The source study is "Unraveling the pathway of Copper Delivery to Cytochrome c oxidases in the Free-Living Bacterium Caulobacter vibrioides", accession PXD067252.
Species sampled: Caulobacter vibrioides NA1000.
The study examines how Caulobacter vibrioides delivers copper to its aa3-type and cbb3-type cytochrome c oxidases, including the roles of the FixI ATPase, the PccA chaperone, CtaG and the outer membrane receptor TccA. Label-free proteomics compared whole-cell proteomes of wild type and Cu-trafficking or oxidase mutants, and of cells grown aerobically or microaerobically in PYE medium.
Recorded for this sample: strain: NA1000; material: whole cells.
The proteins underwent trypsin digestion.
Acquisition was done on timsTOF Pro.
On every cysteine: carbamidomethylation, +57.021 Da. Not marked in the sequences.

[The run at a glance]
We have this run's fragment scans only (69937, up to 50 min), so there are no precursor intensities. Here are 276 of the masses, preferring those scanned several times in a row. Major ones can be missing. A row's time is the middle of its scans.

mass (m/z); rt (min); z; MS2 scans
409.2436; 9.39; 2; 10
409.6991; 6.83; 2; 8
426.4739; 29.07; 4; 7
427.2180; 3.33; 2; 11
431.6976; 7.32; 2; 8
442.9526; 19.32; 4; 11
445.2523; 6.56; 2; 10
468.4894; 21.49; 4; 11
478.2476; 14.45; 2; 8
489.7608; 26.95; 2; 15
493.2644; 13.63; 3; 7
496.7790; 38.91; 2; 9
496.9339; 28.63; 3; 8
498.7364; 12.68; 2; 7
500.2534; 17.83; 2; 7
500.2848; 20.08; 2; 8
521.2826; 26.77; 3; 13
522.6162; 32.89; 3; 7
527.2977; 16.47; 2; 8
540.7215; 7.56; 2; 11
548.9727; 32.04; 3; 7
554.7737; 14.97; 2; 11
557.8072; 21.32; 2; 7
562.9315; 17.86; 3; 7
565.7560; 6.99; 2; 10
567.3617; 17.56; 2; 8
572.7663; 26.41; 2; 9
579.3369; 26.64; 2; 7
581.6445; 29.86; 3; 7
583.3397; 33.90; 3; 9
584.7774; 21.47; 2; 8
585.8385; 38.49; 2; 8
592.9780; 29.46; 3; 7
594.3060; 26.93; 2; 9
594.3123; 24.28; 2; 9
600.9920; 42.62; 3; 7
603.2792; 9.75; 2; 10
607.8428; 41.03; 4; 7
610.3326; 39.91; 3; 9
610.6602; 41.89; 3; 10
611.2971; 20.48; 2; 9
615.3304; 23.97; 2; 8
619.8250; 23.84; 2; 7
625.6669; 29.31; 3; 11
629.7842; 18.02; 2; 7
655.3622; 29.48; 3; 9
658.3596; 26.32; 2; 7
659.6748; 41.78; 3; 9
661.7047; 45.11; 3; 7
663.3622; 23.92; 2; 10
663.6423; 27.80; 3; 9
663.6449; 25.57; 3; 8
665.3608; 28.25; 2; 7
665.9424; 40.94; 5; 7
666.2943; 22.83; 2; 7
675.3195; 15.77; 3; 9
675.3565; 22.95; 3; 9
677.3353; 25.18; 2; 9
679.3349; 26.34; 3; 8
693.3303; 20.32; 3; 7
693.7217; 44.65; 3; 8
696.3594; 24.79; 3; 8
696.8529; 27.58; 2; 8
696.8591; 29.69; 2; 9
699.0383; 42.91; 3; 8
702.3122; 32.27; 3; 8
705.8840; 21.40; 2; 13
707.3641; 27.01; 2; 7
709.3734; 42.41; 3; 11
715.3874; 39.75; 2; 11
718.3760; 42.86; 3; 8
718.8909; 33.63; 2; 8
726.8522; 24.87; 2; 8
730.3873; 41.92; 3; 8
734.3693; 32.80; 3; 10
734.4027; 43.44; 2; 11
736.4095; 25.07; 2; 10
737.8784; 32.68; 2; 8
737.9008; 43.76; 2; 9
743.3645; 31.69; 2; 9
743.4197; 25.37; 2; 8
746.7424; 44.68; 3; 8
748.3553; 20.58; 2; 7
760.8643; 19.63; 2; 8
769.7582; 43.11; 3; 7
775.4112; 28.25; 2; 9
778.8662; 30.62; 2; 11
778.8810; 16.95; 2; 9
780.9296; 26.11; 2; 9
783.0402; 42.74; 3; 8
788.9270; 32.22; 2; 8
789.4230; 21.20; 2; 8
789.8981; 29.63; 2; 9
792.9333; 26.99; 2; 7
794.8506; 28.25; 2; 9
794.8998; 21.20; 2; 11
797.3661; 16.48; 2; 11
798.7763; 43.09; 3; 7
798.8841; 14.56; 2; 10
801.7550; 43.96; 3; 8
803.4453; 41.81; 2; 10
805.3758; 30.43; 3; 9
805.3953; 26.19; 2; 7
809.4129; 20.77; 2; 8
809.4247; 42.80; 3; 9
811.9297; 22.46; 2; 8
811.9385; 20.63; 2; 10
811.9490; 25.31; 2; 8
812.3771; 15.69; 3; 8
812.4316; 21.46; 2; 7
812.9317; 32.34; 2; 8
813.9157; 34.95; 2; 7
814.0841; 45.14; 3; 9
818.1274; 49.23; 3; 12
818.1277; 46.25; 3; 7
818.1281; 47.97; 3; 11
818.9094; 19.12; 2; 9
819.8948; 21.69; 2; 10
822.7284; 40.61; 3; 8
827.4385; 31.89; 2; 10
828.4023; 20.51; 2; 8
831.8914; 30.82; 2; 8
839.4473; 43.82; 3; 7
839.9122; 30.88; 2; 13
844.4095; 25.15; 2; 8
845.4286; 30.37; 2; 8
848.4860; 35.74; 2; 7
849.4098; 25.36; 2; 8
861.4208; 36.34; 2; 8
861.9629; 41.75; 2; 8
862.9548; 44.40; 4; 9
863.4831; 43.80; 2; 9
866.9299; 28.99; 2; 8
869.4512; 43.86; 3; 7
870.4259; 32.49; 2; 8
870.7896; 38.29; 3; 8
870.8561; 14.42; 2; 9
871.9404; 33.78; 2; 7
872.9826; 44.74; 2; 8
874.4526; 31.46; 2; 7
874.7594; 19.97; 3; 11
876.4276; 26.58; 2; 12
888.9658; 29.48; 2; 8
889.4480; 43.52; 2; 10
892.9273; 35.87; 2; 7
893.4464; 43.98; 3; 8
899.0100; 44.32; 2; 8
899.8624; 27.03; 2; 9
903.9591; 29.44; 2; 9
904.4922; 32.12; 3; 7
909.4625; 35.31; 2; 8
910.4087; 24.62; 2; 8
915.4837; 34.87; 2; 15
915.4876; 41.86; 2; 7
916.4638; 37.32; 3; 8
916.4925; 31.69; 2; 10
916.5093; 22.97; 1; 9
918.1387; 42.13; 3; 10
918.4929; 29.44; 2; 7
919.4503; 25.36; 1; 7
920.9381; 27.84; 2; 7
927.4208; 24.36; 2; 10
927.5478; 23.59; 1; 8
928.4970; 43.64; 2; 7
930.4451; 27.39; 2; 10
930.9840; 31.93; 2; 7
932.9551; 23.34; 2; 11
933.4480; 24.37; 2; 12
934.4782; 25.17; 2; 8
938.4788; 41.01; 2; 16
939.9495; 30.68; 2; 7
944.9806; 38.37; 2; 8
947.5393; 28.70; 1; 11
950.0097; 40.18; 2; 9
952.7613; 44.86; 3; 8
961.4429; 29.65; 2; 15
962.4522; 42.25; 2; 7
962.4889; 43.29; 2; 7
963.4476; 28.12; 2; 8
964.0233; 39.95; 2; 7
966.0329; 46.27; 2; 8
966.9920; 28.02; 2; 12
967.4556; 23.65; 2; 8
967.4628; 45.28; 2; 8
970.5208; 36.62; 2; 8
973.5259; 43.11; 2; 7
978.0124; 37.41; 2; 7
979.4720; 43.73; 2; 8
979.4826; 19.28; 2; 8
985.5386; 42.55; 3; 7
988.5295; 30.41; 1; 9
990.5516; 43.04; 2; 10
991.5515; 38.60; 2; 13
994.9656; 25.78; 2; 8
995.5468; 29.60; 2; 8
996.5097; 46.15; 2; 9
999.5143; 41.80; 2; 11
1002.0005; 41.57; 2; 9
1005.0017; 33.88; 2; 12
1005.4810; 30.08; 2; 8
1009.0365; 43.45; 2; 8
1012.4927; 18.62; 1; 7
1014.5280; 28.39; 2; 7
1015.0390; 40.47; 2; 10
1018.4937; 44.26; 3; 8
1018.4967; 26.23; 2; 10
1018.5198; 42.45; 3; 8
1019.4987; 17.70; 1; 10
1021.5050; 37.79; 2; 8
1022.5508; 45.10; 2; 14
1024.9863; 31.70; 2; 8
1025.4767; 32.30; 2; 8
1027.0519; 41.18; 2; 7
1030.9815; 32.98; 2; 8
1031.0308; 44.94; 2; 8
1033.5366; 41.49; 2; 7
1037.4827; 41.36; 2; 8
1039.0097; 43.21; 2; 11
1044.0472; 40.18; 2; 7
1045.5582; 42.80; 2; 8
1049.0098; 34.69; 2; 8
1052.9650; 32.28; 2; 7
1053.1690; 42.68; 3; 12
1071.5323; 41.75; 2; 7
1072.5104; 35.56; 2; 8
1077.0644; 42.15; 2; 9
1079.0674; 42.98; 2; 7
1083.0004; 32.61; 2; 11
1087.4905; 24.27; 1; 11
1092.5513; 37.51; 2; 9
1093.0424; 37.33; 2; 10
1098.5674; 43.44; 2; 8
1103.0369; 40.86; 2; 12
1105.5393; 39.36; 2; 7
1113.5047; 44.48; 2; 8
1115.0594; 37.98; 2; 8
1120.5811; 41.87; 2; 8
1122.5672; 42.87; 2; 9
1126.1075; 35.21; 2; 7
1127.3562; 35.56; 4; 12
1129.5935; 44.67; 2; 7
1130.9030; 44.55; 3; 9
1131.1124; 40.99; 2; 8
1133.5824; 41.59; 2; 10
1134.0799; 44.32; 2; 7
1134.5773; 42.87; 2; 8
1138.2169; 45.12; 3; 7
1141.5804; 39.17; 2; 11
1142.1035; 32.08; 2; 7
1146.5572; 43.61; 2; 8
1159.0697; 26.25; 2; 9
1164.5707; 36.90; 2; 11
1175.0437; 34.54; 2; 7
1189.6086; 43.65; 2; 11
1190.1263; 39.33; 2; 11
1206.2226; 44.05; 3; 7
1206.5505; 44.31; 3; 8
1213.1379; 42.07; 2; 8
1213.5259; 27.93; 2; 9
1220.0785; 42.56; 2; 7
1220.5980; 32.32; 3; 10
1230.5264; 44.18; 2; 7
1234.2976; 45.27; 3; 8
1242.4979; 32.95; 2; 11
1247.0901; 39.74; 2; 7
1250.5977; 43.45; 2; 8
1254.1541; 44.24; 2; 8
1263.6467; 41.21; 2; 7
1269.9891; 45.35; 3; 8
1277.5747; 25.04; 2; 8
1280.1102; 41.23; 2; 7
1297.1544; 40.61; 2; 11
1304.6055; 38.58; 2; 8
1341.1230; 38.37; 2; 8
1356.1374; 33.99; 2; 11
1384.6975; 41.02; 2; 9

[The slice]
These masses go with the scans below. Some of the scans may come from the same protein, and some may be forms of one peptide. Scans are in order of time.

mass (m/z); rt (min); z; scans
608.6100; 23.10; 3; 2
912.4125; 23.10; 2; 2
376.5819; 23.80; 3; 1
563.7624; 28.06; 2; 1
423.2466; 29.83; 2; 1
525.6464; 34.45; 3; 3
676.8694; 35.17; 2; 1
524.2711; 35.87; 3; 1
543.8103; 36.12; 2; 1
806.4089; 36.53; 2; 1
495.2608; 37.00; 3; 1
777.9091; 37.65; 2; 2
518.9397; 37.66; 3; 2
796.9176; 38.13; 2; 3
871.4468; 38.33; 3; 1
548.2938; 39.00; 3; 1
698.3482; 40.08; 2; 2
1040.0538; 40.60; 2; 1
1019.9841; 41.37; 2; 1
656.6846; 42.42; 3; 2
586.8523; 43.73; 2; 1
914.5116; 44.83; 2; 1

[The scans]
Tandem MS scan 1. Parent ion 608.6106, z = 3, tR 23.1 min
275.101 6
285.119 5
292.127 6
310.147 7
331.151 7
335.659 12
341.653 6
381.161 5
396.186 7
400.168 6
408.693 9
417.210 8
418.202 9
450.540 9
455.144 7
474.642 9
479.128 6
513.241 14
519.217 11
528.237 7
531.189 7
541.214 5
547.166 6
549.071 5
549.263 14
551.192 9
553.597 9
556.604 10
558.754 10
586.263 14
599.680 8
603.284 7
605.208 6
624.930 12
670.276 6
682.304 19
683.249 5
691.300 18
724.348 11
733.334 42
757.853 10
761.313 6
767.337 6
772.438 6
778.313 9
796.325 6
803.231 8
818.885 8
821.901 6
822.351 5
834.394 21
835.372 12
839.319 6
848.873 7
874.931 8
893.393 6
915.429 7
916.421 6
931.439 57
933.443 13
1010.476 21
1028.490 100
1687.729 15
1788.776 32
Interpretation: QYGLSCSPPTGGGSHYR
Estimated probability: 0.90
Runners-up: none close
Source protein: HicA-related toxin-antitoxin protein (CCNA_03983, A0A0H3IXU9)
Annotation: [(310.147, "y5^2"), (733.334, "y7"), (834.394, "y8"), (931.439, "y9"), (1028.490, "y10"), (292.127, "b2"), (549.263, "b5"), (796.325, "b7"), (893.393, "b8"), (408.693, "y8-18^2"), (1010.476, "y10-18"), (757.853, "y15-18^2"), (275.101, "b2-17"), (691.300, "b6-18"), (778.313, "b7-18")]

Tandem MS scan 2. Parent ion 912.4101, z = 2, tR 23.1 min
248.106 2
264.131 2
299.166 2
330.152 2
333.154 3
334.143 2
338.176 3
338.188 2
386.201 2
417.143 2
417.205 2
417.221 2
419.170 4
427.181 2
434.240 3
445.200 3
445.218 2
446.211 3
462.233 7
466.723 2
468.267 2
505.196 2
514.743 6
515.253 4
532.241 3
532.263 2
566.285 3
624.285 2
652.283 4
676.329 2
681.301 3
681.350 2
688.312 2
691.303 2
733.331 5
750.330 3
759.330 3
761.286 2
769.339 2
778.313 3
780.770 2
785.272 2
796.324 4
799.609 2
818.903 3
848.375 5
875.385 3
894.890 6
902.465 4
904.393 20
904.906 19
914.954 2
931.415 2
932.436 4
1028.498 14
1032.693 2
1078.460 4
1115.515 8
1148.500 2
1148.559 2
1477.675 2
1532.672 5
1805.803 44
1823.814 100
The same neutral mass as scan 1, in a different charge state and at about the same time. Shared peaks include that scan's b7, y7 and y10.
Interpretation: QYGLSCSPPTGGGSHYR
Estimated probability: 0.99
Runners-up: none close
Source protein: HicA-related toxin-antitoxin protein (CCNA_03983, A0A0H3IXU9)
Annotation: [(338.188, "y2"), (733.331, "y7"), (931.415, "y9"), (1028.498, "y10"), (514.743, "y10^2"), (1115.515, "y11"), (1532.672, "y15"), (848.375, "y16^2"), (462.233, "b4"), (796.324, "b7"), (1148.500, "b11"), (445.200, "b4-17"), (532.241, "b5-17"), (778.313, "b7-18"), (875.385, "b8-18"), (264.131, "a2"), (434.240, "a4")]

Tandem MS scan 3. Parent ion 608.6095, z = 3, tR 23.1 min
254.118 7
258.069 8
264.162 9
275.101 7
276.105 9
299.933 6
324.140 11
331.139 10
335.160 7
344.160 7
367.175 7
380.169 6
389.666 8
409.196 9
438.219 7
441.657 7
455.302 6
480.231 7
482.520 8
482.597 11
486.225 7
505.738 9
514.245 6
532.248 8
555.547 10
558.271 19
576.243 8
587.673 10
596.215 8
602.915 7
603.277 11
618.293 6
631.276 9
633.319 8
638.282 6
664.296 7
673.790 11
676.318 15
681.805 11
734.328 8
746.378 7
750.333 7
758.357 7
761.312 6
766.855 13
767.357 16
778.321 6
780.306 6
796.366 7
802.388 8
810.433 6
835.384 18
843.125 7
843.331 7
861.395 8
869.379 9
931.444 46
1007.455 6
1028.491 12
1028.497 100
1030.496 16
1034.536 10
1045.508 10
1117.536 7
Interpretation: QYGLSCSPPTGGGSHYR
Estimated probability: 0.99
Runners-up: none close
Source protein: HicA-related toxin-antitoxin protein (CCNA_03983, A0A0H3IXU9)
Annotation: [(676.318, "y6"), (367.175, "y7^2"), (931.444, "y9"), (1028.491, "y10"), (558.271, "y11^2"), (638.282, "y12^2"), (681.805, "y13^2"), (766.855, "y15^2"), (505.738, "y10-18^2"), (275.101, "b2-17"), (331.139, "b3-18"), (532.248, "b5-17"), (778.321, "b7-18"), (767.357, "y15^2 13C")]

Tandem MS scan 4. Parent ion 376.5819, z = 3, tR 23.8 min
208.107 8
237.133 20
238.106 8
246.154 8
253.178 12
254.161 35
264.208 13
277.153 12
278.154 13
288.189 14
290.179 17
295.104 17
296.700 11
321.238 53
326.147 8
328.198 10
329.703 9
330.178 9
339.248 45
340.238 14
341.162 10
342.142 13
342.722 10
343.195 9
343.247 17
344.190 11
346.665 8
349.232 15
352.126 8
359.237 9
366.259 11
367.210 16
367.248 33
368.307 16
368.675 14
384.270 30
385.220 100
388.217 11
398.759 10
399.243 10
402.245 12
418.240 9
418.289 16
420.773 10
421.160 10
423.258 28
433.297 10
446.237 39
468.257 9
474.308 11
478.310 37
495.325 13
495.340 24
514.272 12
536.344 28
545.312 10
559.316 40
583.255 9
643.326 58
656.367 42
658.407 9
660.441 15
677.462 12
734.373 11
Interpretation: RPIKPIYIK
Estimated probability: 0.95
Runners-up: none close
Source protein: HicA-related toxin-antitoxin protein (CCNA_03983, A0A0H3IXU9)
Annotation: [(423.258, "y3"), (536.344, "y4"), (254.161, "b2"), (367.248, "b3"), (495.340, "b4"), (296.700, "b5^2"), (237.133, "b2-17"), (349.232, "b3-18"), (478.310, "b4-17"), (288.189, "b5-17^2"), (339.248, "a3")]

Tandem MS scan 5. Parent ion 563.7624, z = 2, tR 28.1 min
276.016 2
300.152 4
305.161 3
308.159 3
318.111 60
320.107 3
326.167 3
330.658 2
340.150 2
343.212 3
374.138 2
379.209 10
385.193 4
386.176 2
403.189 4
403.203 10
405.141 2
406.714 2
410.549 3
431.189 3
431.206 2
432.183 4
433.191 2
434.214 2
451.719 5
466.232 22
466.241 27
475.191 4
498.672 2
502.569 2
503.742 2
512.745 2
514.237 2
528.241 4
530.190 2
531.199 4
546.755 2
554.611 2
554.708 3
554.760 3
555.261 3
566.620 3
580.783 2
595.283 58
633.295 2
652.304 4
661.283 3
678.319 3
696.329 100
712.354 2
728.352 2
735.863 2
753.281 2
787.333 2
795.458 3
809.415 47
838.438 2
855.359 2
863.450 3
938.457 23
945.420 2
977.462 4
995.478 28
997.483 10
Interpretation: MGEITESGFR
Estimated probability: 0.99
Runners-up: none close
Source protein: NAD-specific glutamate dehydrogenase GdhZ (gdhZ, A0A0H3C571)
Annotation: [(379.209, "y3"), (466.241, "y4"), (595.283, "y5"), (696.329, "y6"), (809.415, "y7"), (938.457, "y8"), (995.478, "y9"), (318.111, "b3"), (661.283, "b6"), (305.161, "y2-17"), (678.319, "y6-18"), (977.462, "y9-18"), (514.237, "b5-18"), (787.333, "b8-18"), (633.295, "a6"), (554.760, "precursor-18^2"), (555.261, "precursor-18^2 13C")]

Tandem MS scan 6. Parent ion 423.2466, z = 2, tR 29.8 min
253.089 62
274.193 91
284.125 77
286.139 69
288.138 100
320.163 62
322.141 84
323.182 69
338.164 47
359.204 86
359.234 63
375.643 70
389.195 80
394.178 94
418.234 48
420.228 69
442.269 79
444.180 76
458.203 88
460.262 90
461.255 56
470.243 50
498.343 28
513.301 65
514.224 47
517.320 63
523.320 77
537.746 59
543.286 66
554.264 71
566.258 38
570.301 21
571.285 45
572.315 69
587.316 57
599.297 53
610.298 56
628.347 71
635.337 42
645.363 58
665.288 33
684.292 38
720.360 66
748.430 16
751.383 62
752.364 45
Interpretation: not identified

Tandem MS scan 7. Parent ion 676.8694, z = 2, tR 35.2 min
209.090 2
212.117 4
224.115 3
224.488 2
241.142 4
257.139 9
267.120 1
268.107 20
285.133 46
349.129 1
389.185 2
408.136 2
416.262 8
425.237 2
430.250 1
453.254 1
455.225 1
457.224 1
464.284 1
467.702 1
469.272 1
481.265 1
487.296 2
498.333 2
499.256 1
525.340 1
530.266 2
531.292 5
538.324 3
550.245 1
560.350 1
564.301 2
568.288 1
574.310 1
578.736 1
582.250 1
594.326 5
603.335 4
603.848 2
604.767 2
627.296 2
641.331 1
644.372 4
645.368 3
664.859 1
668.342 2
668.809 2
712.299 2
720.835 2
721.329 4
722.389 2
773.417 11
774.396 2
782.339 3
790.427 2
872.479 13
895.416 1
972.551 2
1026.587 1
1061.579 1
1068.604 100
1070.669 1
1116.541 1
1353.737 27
Interpretation: FHPVVEIDGIAR
Estimated probability: 0.99
Runners-up: none close
Source protein: NAD-specific glutamate dehydrogenase GdhZ (gdhZ, A0A0H3C571)
Annotation: [(416.262, "y4"), (531.292, "y5"), (644.372, "y6"), (773.417, "y7"), (872.479, "y8"), (1068.604, "y10"), (603.335, "y11^2"), (285.133, "b2"), (594.326, "y11-18^2"), (267.120, "b2-18"), (257.139, "a2"), (425.237, "internal PVVE"), (538.324, "internal PVVEI")]

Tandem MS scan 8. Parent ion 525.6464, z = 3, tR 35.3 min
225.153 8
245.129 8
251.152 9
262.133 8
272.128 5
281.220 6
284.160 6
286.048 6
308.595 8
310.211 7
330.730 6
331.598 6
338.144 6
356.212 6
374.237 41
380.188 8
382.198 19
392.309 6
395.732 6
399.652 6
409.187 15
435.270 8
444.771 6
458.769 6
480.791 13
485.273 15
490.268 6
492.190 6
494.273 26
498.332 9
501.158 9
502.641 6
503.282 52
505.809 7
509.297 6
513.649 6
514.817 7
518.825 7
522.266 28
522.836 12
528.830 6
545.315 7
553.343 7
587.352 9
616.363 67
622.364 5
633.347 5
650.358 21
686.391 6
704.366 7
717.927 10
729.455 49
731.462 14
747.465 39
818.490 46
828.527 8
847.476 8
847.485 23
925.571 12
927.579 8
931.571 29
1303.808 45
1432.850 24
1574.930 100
Interpretation: AAEHLKPVLLELGGK
Estimated probability: 0.99
Runners-up: none close
Source protein: Aldehyde dehydrogenase (CCNA_02485, A0A0H3C9W8)
Annotation: [(374.237, "y4"), (503.282, "y5"), (616.363, "y6"), (729.455, "y7"), (828.527, "y8"), (925.571, "y9"), (1303.808, "y12"), (1432.850, "y13"), (272.128, "b3"), (409.187, "b4"), (522.266, "b5"), (650.358, "b6"), (686.391, "b13^2"), (485.273, "y5-18"), (518.825, "y10-17^2"), (633.347, "b6-17"), (494.273, "a5"), (622.364, "a6"), (1574.930, "precursor"), (251.152, "internal HL"), (310.211, "internal PVL"), (338.144, "internal AEH")]

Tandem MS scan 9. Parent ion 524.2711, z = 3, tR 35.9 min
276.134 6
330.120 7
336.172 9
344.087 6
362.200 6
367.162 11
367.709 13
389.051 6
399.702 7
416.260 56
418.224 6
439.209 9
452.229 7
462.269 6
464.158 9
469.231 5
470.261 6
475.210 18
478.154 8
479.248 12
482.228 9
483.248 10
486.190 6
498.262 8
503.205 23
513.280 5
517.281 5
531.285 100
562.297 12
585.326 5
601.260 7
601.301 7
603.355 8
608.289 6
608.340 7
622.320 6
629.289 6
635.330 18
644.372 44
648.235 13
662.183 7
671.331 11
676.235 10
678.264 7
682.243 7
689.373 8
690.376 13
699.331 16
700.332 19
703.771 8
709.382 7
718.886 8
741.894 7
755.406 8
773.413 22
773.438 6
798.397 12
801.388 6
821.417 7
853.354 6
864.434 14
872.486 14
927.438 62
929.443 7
Relative to scan 7, the neutral mass is about 218.07 Da heavier. Shared peaks include scan 7's y4, y5, y6, y7 and y8. Shifted by that mass: scan 7's b2 to 503.205 (b4 here).
Interpretation: AM(ox)FHPVVEIDGIAR
Estimated probability: 0.90
Runners-up: none close
Source protein: NAD-specific glutamate dehydrogenase GdhZ (gdhZ, A0A0H3C571)
Annotation: [(416.260, "y4"), (531.285, "y5"), (644.372, "y6"), (773.413, "y7"), (872.486, "y8"), (503.205, "b4"), (699.331, "b6"), (798.397, "b7"), (399.702, "b7^2"), (927.438, "b8"), (513.280, "y5-18"), (755.406, "y7-18"), (439.209, "b4-64"), (635.330, "b6-64"), (475.210, "a4"), (671.331, "a6")]

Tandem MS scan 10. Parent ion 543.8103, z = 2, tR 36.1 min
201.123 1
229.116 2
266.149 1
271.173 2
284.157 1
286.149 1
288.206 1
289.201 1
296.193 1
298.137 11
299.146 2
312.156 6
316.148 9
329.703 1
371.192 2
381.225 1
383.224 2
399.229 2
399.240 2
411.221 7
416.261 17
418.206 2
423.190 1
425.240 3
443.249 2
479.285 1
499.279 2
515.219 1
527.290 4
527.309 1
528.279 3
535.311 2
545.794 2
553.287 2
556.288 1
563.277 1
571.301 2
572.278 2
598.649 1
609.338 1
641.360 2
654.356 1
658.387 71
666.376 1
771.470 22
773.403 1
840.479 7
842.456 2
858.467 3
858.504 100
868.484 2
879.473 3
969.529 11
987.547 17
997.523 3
Interpretation: VESLLEQIR
Estimated probability: 0.99
Runners-up: none close
Source protein: NAD-specific glutamate dehydrogenase GdhZ (gdhZ, A0A0H3C571)
Annotation: [(288.206, "y2"), (416.261, "y3"), (658.387, "y5"), (329.703, "y5^2"), (771.470, "y6"), (858.504, "y7"), (987.547, "y8"), (229.116, "b2"), (316.148, "b3"), (271.173, "y2-17"), (399.240, "y3-17"), (527.290, "y4-18"), (528.279, "y4-17"), (641.360, "y5-17"), (969.529, "y8-18"), (298.137, "b3-18"), (411.221, "b4-18"), (201.123, "a2"), (371.192, "internal LEQ"), (443.249, "internal ESLL")]

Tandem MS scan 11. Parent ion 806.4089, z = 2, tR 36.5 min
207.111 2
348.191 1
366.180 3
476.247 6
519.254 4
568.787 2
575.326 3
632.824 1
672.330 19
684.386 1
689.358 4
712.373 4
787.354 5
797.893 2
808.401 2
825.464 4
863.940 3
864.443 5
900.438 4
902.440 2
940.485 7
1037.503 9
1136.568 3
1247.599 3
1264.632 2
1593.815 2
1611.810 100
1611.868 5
Interpretation: SFIQVHLDPVGEDR
Estimated probability: 0.99
Runners-up: none close
Source protein: NAD-specific glutamate dehydrogenase GdhZ (gdhZ, A0A0H3C571)
Annotation: [(672.330, "y6"), (787.354, "y7"), (900.438, "y8"), (1037.503, "y9"), (519.254, "y9^2"), (1136.568, "y10"), (568.787, "y10^2"), (1264.632, "y11"), (632.824, "y11^2"), (689.358, "y12^2"), (348.191, "b3"), (476.247, "b4"), (575.326, "b5"), (712.373, "b6"), (825.464, "b7"), (940.485, "b8"), (1247.599, "y11-17"), (207.111, "a2"), (684.386, "a6"), (797.893, "precursor-17^2"), (1611.810, "precursor")]

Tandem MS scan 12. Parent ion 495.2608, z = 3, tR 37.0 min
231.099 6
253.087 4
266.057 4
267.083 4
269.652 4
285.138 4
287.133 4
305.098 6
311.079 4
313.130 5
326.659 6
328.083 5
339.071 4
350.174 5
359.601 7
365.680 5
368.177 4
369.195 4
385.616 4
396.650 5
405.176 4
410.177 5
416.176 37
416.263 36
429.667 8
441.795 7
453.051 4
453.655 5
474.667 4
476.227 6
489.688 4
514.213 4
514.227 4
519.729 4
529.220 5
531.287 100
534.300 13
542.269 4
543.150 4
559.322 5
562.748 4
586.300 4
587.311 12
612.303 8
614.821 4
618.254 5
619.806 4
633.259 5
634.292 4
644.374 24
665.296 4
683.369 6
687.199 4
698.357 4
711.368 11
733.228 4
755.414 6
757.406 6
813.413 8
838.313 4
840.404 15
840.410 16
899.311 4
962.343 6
Relative to scan 7, the neutral mass is about 131.04 Da heavier. The peaks in common include scan 7's y4, y5 and y6. Shifted by that mass: scan 7's b2 to 416.176 (b3 here).
Interpretation: MFHPVVEIDGIAR
Estimated probability: 0.99
Runners-up: none close
Source protein: NAD-specific glutamate dehydrogenase GdhZ (gdhZ, A0A0H3C571)
Annotation: [(416.263, "y4"), (531.287, "y5"), (644.374, "y6"), (416.176, "b3"), (612.303, "b5"), (711.368, "b6"), (840.410, "b7"), (755.414, "y7-18"), (683.369, "a6"), (285.138, "internal FH")]

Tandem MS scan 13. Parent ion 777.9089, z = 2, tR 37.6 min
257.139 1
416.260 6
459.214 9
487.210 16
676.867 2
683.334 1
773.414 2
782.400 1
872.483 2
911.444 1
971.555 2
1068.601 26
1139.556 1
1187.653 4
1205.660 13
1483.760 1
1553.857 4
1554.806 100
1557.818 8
Relative to scan 9, the neutral mass is about 15.99 Da lighter. The peaks in common include that scan's y4, y7 and y8. Moved by the same mass: scan 9's b4 to 487.210, b6 to 683.334, b7 to 782.400, b8 to 911.444.
Interpretation: AMFHPVVEIDGIAR
Estimated probability: 0.99
Runners-up: none close
Source protein: NAD-specific glutamate dehydrogenase GdhZ (gdhZ, A0A0H3C571)
Annotation: [(416.260, "y4"), (773.414, "y7"), (872.483, "y8"), (971.555, "y9"), (1068.601, "y10"), (1205.660, "y11"), (676.867, "y12^2"), (1483.760, "y13"), (487.210, "b4"), (683.334, "b6"), (782.400, "b7"), (911.444, "b8"), (1139.556, "b10"), (1187.653, "y11-18"), (459.214, "a4"), (1554.806, "precursor")]

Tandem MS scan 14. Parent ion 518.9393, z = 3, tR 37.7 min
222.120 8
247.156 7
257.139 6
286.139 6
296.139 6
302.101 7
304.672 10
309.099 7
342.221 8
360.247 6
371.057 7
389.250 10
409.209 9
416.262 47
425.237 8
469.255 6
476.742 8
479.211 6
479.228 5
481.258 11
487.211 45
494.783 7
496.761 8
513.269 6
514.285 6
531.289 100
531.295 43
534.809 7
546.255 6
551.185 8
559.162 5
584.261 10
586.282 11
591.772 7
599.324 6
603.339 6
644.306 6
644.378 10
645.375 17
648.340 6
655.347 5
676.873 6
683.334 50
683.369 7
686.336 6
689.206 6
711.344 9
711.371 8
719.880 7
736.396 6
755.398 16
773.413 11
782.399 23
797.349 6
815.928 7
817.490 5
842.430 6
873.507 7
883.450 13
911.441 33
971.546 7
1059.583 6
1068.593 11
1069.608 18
The same neutral mass as scan 13, at another charge and at about the same time. The peaks in common include scan 13's b6, b7, b8, y4, y7, y9, y10 and y12^2.
Interpretation: AMFHPVVEIDGIAR
Estimated probability: 0.99
Runners-up: none close
Source protein: NAD-specific glutamate dehydrogenase GdhZ (gdhZ, A0A0H3C571)
Annotation: [(416.262, "y4"), (531.289, "y5"), (644.378, "y6"), (773.413, "y7"), (971.546, "y9"), (1068.593, "y10"), (534.809, "y10^2"), (603.339, "y11^2"), (676.873, "y12^2"), (487.211, "b4"), (584.261, "b5"), (683.334, "b6"), (782.399, "b7"), (911.441, "b8"), (655.347, "b12^2"), (257.139, "y5-18^2"), (755.398, "y7-18"), (883.450, "a8"), (513.269, "precursor-17^3"), (286.139, "internal IDG"), (425.237, "internal PVVE"), (481.258, "internal FHPV")]

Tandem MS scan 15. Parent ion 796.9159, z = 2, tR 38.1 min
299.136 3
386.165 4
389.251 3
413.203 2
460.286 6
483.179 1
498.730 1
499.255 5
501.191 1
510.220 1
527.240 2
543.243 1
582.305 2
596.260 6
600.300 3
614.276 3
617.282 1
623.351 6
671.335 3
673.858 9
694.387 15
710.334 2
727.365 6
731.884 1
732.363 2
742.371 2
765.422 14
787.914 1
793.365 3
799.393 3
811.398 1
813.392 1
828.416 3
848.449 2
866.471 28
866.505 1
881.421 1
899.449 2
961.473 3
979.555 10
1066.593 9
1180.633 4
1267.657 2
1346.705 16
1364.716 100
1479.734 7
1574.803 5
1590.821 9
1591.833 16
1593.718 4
Interpretation: IDPSNSLTAAYALTR
Estimated probability: 0.99
Runners-up: none close
Source protein: NAD-specific glutamate dehydrogenase GdhZ (gdhZ, A0A0H3C571)
Annotation: [(389.251, "y3"), (460.286, "y4"), (623.351, "y5"), (694.387, "y6"), (765.422, "y7"), (866.471, "y8"), (979.555, "y9"), (1066.593, "y10"), (1180.633, "y11"), (1267.657, "y12"), (1364.716, "y13"), (1479.734, "y14"), (413.203, "b4"), (527.240, "b5"), (614.276, "b6"), (727.365, "b7"), (828.416, "b8"), (899.449, "b9"), (582.305, "y11-17^2"), (1346.705, "y13-18"), (673.858, "y13-18^2"), (510.220, "b5-17"), (596.260, "b6-18"), (710.334, "b7-17"), (499.255, "a5"), (787.914, "precursor-18^2"), (299.136, "internal PSN"), (386.165, "internal PSNS"), (600.300, "internal PSNSLT")]

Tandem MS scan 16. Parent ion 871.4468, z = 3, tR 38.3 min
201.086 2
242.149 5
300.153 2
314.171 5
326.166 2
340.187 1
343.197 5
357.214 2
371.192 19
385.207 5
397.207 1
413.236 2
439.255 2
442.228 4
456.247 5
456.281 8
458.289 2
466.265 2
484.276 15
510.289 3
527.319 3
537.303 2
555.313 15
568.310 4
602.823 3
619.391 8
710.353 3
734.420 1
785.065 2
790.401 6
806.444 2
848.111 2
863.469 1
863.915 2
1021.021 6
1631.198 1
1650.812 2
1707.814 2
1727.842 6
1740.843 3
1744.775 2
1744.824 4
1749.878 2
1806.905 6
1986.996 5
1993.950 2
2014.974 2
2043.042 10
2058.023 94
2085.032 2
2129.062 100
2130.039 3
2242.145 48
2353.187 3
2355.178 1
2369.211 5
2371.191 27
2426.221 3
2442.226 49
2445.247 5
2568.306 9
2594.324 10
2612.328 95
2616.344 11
Interpretation: AVAELAAT(-h2o)PGVTSEEGRQEDLAFLR
Estimated probability: 0.80
Runners-up: none close
Source protein: NAD-specific glutamate dehydrogenase GdhZ (gdhZ, A0A0H3C571), if the peptide is right
Annotation: [(619.391, "y5"), (734.420, "y6"), (602.823, "y10^2"), (1650.812, "y14"), (1806.905, "y16"), (1986.996, "y18"), (2058.023, "y19"), (2129.062, "y20"), (2242.145, "y21"), (2371.191, "y22"), (2442.226, "y23"), (242.149, "b3"), (371.192, "b4"), (484.276, "b5"), (555.313, "b6"), (806.444, "b9"), (863.469, "b10"), (1749.878, "b18"), (1993.950, "b20"), (2353.187, "y22-18"), (466.265, "b5-18"), (537.303, "b6-18"), (343.197, "a4"), (456.281, "a5"), (527.319, "a6"), (2612.328, "precursor"), (201.086, "internal AE"), (300.153, "internal VAE"), (314.171, "internal AEL"), (385.207, "internal AELA"), (442.228, "internal PGVTS")]

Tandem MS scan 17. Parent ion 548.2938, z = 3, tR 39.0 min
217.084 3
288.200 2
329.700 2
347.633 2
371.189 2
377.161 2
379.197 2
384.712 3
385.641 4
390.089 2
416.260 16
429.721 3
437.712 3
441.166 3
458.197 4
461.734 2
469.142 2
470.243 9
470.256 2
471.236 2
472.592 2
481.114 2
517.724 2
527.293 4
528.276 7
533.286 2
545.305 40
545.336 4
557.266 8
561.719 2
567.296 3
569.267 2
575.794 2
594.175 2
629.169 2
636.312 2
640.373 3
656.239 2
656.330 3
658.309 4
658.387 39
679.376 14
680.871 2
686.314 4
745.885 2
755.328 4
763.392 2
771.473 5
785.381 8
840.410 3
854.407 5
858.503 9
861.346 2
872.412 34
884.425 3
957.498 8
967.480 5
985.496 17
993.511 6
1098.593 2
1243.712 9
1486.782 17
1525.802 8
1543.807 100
Relative to scan 10, this peptide measures about 556.25 Da heavier. The peaks in common include scan 10's y2, y3, y5, y5^2, y6 and y7. Shifted by that mass: that scan's b2 to 785.381 (b7 here), b3 to 872.412 (b8 here), y8 to 1543.807 (y13 here).
Interpretation: VGEDRVESLLEQIR
Estimated probability: 0.99
Runners-up: none close
Source protein: NAD-specific glutamate dehydrogenase GdhZ (gdhZ, A0A0H3C571)
Annotation: [(288.200, "y2"), (416.260, "y3"), (545.305, "y4"), (658.387, "y5"), (329.700, "y5^2"), (771.473, "y6"), (858.503, "y7"), (679.376, "y11^2"), (1486.782, "y12"), (1543.807, "y13"), (557.266, "b5"), (656.330, "b6"), (785.381, "b7"), (872.412, "b8"), (985.496, "b9"), (1098.593, "b10"), (527.293, "y4-18"), (528.276, "y4-17"), (640.373, "y5-18"), (1525.802, "y13-18"), (763.392, "y13-18^2"), (854.407, "b8-18"), (967.480, "b9-18"), (957.498, "a9"), (217.084, "internal ES"), (458.197, "internal GEDR")]

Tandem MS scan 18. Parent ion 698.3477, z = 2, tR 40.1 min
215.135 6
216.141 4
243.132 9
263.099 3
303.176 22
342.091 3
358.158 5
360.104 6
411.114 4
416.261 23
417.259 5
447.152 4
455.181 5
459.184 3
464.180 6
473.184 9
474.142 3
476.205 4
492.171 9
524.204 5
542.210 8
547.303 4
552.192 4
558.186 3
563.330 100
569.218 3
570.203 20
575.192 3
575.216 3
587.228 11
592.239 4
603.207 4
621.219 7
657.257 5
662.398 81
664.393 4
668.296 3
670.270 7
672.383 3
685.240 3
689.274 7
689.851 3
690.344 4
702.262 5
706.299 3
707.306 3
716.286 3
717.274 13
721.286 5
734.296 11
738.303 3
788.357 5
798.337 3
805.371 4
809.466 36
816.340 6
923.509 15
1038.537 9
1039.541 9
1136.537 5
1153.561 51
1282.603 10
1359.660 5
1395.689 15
Interpretation: LEDDNFVFLGAR
Estimated probability: 0.99
Runners-up: none close
Source protein: NAD-specific glutamate dehydrogenase GdhZ (gdhZ, A0A0H3C571)
Annotation: [(303.176, "y3"), (416.261, "y4"), (563.330, "y5"), (662.398, "y6"), (809.466, "y7"), (923.509, "y8"), (1038.537, "y9"), (1153.561, "y10"), (1282.603, "y11"), (243.132, "b2"), (358.158, "b3"), (473.184, "b4"), (587.228, "b5"), (734.296, "b6"), (1136.537, "y10-17"), (455.181, "b4-18"), (569.218, "b5-18"), (570.203, "b5-17"), (716.286, "b6-18"), (717.274, "b6-17"), (816.340, "b7-17"), (215.135, "a2"), (706.299, "a6"), (1395.689, "precursor"), (342.091, "internal EDD-18"), (360.104, "internal EDD"), (474.142, "internal EDDN"), (492.171, "internal DDNF"), (1039.541, "y9 13C")]

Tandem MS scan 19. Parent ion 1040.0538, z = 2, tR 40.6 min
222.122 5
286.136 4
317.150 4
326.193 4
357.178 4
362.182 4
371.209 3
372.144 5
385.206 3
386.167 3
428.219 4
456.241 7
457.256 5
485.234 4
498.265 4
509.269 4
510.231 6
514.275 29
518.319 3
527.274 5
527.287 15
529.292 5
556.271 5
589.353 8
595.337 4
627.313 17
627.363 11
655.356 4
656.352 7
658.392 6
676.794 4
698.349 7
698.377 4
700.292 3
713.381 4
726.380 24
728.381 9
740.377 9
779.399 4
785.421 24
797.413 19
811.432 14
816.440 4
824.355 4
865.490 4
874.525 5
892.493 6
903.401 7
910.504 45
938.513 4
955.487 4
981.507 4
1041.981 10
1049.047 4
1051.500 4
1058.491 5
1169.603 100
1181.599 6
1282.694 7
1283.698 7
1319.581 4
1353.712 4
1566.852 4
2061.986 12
Interpretation: VAVDAAQAALPTWSALGPNAR
Estimated probability: 0.99
Runners-up: none close
Source protein: Aldehyde dehydrogenase (CCNA_02485, A0A0H3C9W8)
Annotation: [(457.256, "y4"), (514.275, "y5"), (627.363, "y6"), (785.421, "y8"), (1169.603, "y11"), (1282.694, "y12"), (1353.712, "y13"), (385.206, "b4"), (456.241, "b5"), (527.287, "b6"), (726.380, "b8"), (797.413, "b9"), (910.504, "b10"), (981.507, "y20-18^2"), (509.269, "b6-18"), (779.399, "b9-18"), (892.493, "b10-18"), (357.178, "internal AVDA"), (386.167, "internal DAAQ"), (1283.698, "y12 13C")]

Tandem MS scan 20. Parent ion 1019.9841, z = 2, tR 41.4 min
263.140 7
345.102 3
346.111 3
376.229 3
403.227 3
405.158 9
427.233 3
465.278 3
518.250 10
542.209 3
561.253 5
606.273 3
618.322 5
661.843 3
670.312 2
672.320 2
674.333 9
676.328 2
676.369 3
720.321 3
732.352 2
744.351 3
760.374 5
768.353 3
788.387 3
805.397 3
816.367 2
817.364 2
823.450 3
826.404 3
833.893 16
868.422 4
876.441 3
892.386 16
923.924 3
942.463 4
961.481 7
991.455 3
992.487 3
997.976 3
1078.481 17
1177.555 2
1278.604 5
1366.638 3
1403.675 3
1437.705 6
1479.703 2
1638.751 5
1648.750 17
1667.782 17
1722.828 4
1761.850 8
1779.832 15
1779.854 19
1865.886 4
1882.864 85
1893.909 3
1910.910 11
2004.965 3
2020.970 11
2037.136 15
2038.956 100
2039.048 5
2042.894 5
Interpretation: GVPFCLSTVSVCDVDEVR
Estimated probability: 0.99
Runners-up: none close
Source protein: L-lactate dehydrogenase (lldD, B8H3Q5)
Annotation: [(403.227, "y3"), (518.250, "y4"), (732.352, "y6"), (892.386, "y7"), (991.455, "y8"), (1078.481, "y9"), (1177.555, "y10"), (1278.604, "y11"), (1638.751, "y14"), (1882.864, "y16"), (561.253, "b5"), (674.333, "b6"), (961.481, "b9"), (2038.956, "precursor"), (405.158, "internal PFC")]

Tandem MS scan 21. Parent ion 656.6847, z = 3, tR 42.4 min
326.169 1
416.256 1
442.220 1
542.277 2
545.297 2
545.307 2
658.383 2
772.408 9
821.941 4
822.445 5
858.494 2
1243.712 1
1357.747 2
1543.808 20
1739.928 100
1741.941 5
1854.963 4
Relative to scan 17, this peptide measures about 325.17 Da heavier. Recurring here: scan 17's y3, y4, y5, y7 and y13.
Interpretation: LDPVGEDRVESLLEQIR
Estimated probability: 0.99
Runners-up: none close
Source protein: NAD-specific glutamate dehydrogenase GdhZ (gdhZ, A0A0H3C571)
Annotation: [(416.256, "y3"), (545.307, "y4"), (658.383, "y5"), (858.494, "y7"), (1357.747, "y11"), (1543.808, "y13"), (772.408, "y13^2"), (821.941, "y14^2"), (1739.928, "y15"), (1854.963, "y16"), (326.169, "b3"), (822.445, "y14^2 13C")]

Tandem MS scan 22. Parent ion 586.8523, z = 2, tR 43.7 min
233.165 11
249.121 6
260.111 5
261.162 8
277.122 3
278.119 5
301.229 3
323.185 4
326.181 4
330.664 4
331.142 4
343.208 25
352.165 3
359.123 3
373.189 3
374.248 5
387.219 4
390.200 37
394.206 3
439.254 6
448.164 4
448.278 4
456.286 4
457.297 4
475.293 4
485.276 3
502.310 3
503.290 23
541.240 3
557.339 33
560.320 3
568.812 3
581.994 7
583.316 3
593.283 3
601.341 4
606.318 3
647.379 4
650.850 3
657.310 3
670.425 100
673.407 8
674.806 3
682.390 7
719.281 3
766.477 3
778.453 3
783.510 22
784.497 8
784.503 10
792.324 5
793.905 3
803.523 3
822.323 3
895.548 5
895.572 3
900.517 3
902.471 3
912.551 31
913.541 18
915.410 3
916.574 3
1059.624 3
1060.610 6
Interpretation: LFEILTIPAR
Estimated probability: 0.99
Runners-up: none close
Source protein: HicA-related toxin-antitoxin protein (CCNA_03983, A0A0H3IXU9)
Annotation: [(343.208, "y3"), (456.286, "y4"), (557.339, "y5"), (670.425, "y6"), (783.510, "y7"), (912.551, "y8"), (1059.624, "y9"), (261.162, "b2"), (390.200, "b3"), (503.290, "b4"), (326.181, "y3-17"), (766.477, "y7-17"), (485.276, "b4-18"), (233.165, "a2"), (475.293, "a4")]

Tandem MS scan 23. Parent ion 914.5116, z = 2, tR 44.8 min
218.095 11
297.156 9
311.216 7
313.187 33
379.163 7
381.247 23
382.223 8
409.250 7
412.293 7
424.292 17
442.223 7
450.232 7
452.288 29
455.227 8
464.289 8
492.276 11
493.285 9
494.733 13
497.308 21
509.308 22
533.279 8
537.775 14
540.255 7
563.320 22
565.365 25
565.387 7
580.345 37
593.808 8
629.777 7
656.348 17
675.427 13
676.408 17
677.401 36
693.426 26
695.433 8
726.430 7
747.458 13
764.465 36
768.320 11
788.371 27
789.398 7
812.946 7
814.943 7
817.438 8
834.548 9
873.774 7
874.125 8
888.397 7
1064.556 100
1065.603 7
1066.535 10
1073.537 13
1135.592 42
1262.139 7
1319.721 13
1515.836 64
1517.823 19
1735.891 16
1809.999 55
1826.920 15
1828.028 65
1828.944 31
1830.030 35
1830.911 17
Interpretation: QALPVALAPVGLTGMYAR
Estimated probability: 0.90
Runners-up: none close
Source protein: L-lactate dehydrogenase (lldD, B8H3Q5)
Annotation: [(540.255, "y4"), (1064.556, "y10"), (1135.592, "y11"), (1319.721, "y13"), (1515.836, "y15"), (313.187, "b3"), (509.308, "b5"), (580.345, "b6"), (693.426, "b7"), (764.465, "b8"), (563.320, "b6-17"), (676.408, "b7-17"), (381.247, "internal ALPV"), (452.288, "internal PVALA")]

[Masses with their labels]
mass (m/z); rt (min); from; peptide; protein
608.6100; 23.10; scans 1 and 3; QYGLSCSPPTGGGSHYR; HicA-related toxin-antitoxin protein (A0A0H3IXU9)
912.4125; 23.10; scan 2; QYGLSCSPPTGGGSHYR; HicA-related toxin-antitoxin protein (A0A0H3IXU9)
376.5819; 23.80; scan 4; RPIKPIYIK; HicA-related toxin-antitoxin protein (A0A0H3IXU9)
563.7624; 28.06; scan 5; MGEITESGFR; gdhZ
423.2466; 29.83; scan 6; unknown; -
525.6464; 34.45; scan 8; AAEHLKPVLLELGGK; Aldehyde dehydrogenase (A0A0H3C9W8)
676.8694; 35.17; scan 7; FHPVVEIDGIAR; gdhZ
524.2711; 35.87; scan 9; AM(ox)FHPVVEIDGIAR; gdhZ
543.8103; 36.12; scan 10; VESLLEQIR; gdhZ
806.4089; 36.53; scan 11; SFIQVHLDPVGEDR; gdhZ
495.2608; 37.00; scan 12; MFHPVVEIDGIAR; gdhZ
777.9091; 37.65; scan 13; AMFHPVVEIDGIAR; gdhZ
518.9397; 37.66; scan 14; AMFHPVVEIDGIAR; gdhZ
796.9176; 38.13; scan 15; IDPSNSLTAAYALTR; gdhZ
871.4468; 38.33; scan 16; AVAELAAT(-h2o)PGVTSEEGRQEDLAFLR (uncertain); gdhZ, if the peptide is right
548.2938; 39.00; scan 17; VGEDRVESLLEQIR; gdhZ
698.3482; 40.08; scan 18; LEDDNFVFLGAR; gdhZ
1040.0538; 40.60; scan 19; VAVDAAQAALPTWSALGPNAR; Aldehyde dehydrogenase (A0A0H3C9W8)
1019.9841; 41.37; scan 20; GVPFCLSTVSVCDVDEVR; lldD
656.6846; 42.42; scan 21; LDPVGEDRVESLLEQIR; gdhZ
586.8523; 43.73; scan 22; LFEILTIPAR; HicA-related toxin-antitoxin protein (A0A0H3IXU9)
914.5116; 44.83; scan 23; QALPVALAPVGLTGMYAR; lldD

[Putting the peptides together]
- Scans 1, 2, 3, 4 and 22: 3 peptides of HicA-related toxin-antitoxin protein (CCNA_03983, A0A0H3IXU9). These scans cover residues 30-46 and 52-70 of its 86 residues.
- Scans 5, 7, 9, 10, 11, 12, 13, 14, 15, 17, 18 and 21: 10 peptides of NAD-specific glutamate dehydrogenase GdhZ (gdhZ, A0A0H3C571). These scans cover residues 6-20, 106-115, 118-154 and 203-214 of its 1607 residues. Scan 16 may belong here too.
- Scans 8 and 19: 2 peptides of Aldehyde dehydrogenase (CCNA_02485, A0A0H3C9W8). These scans cover residues 32-52 and 228-242 of its 470 residues.
- Scans 20 and 23: 2 peptides of L-lactate dehydrogenase (lldD, B8H3Q5). These scans cover residues 69-86 and 100-117 of its 383 residues.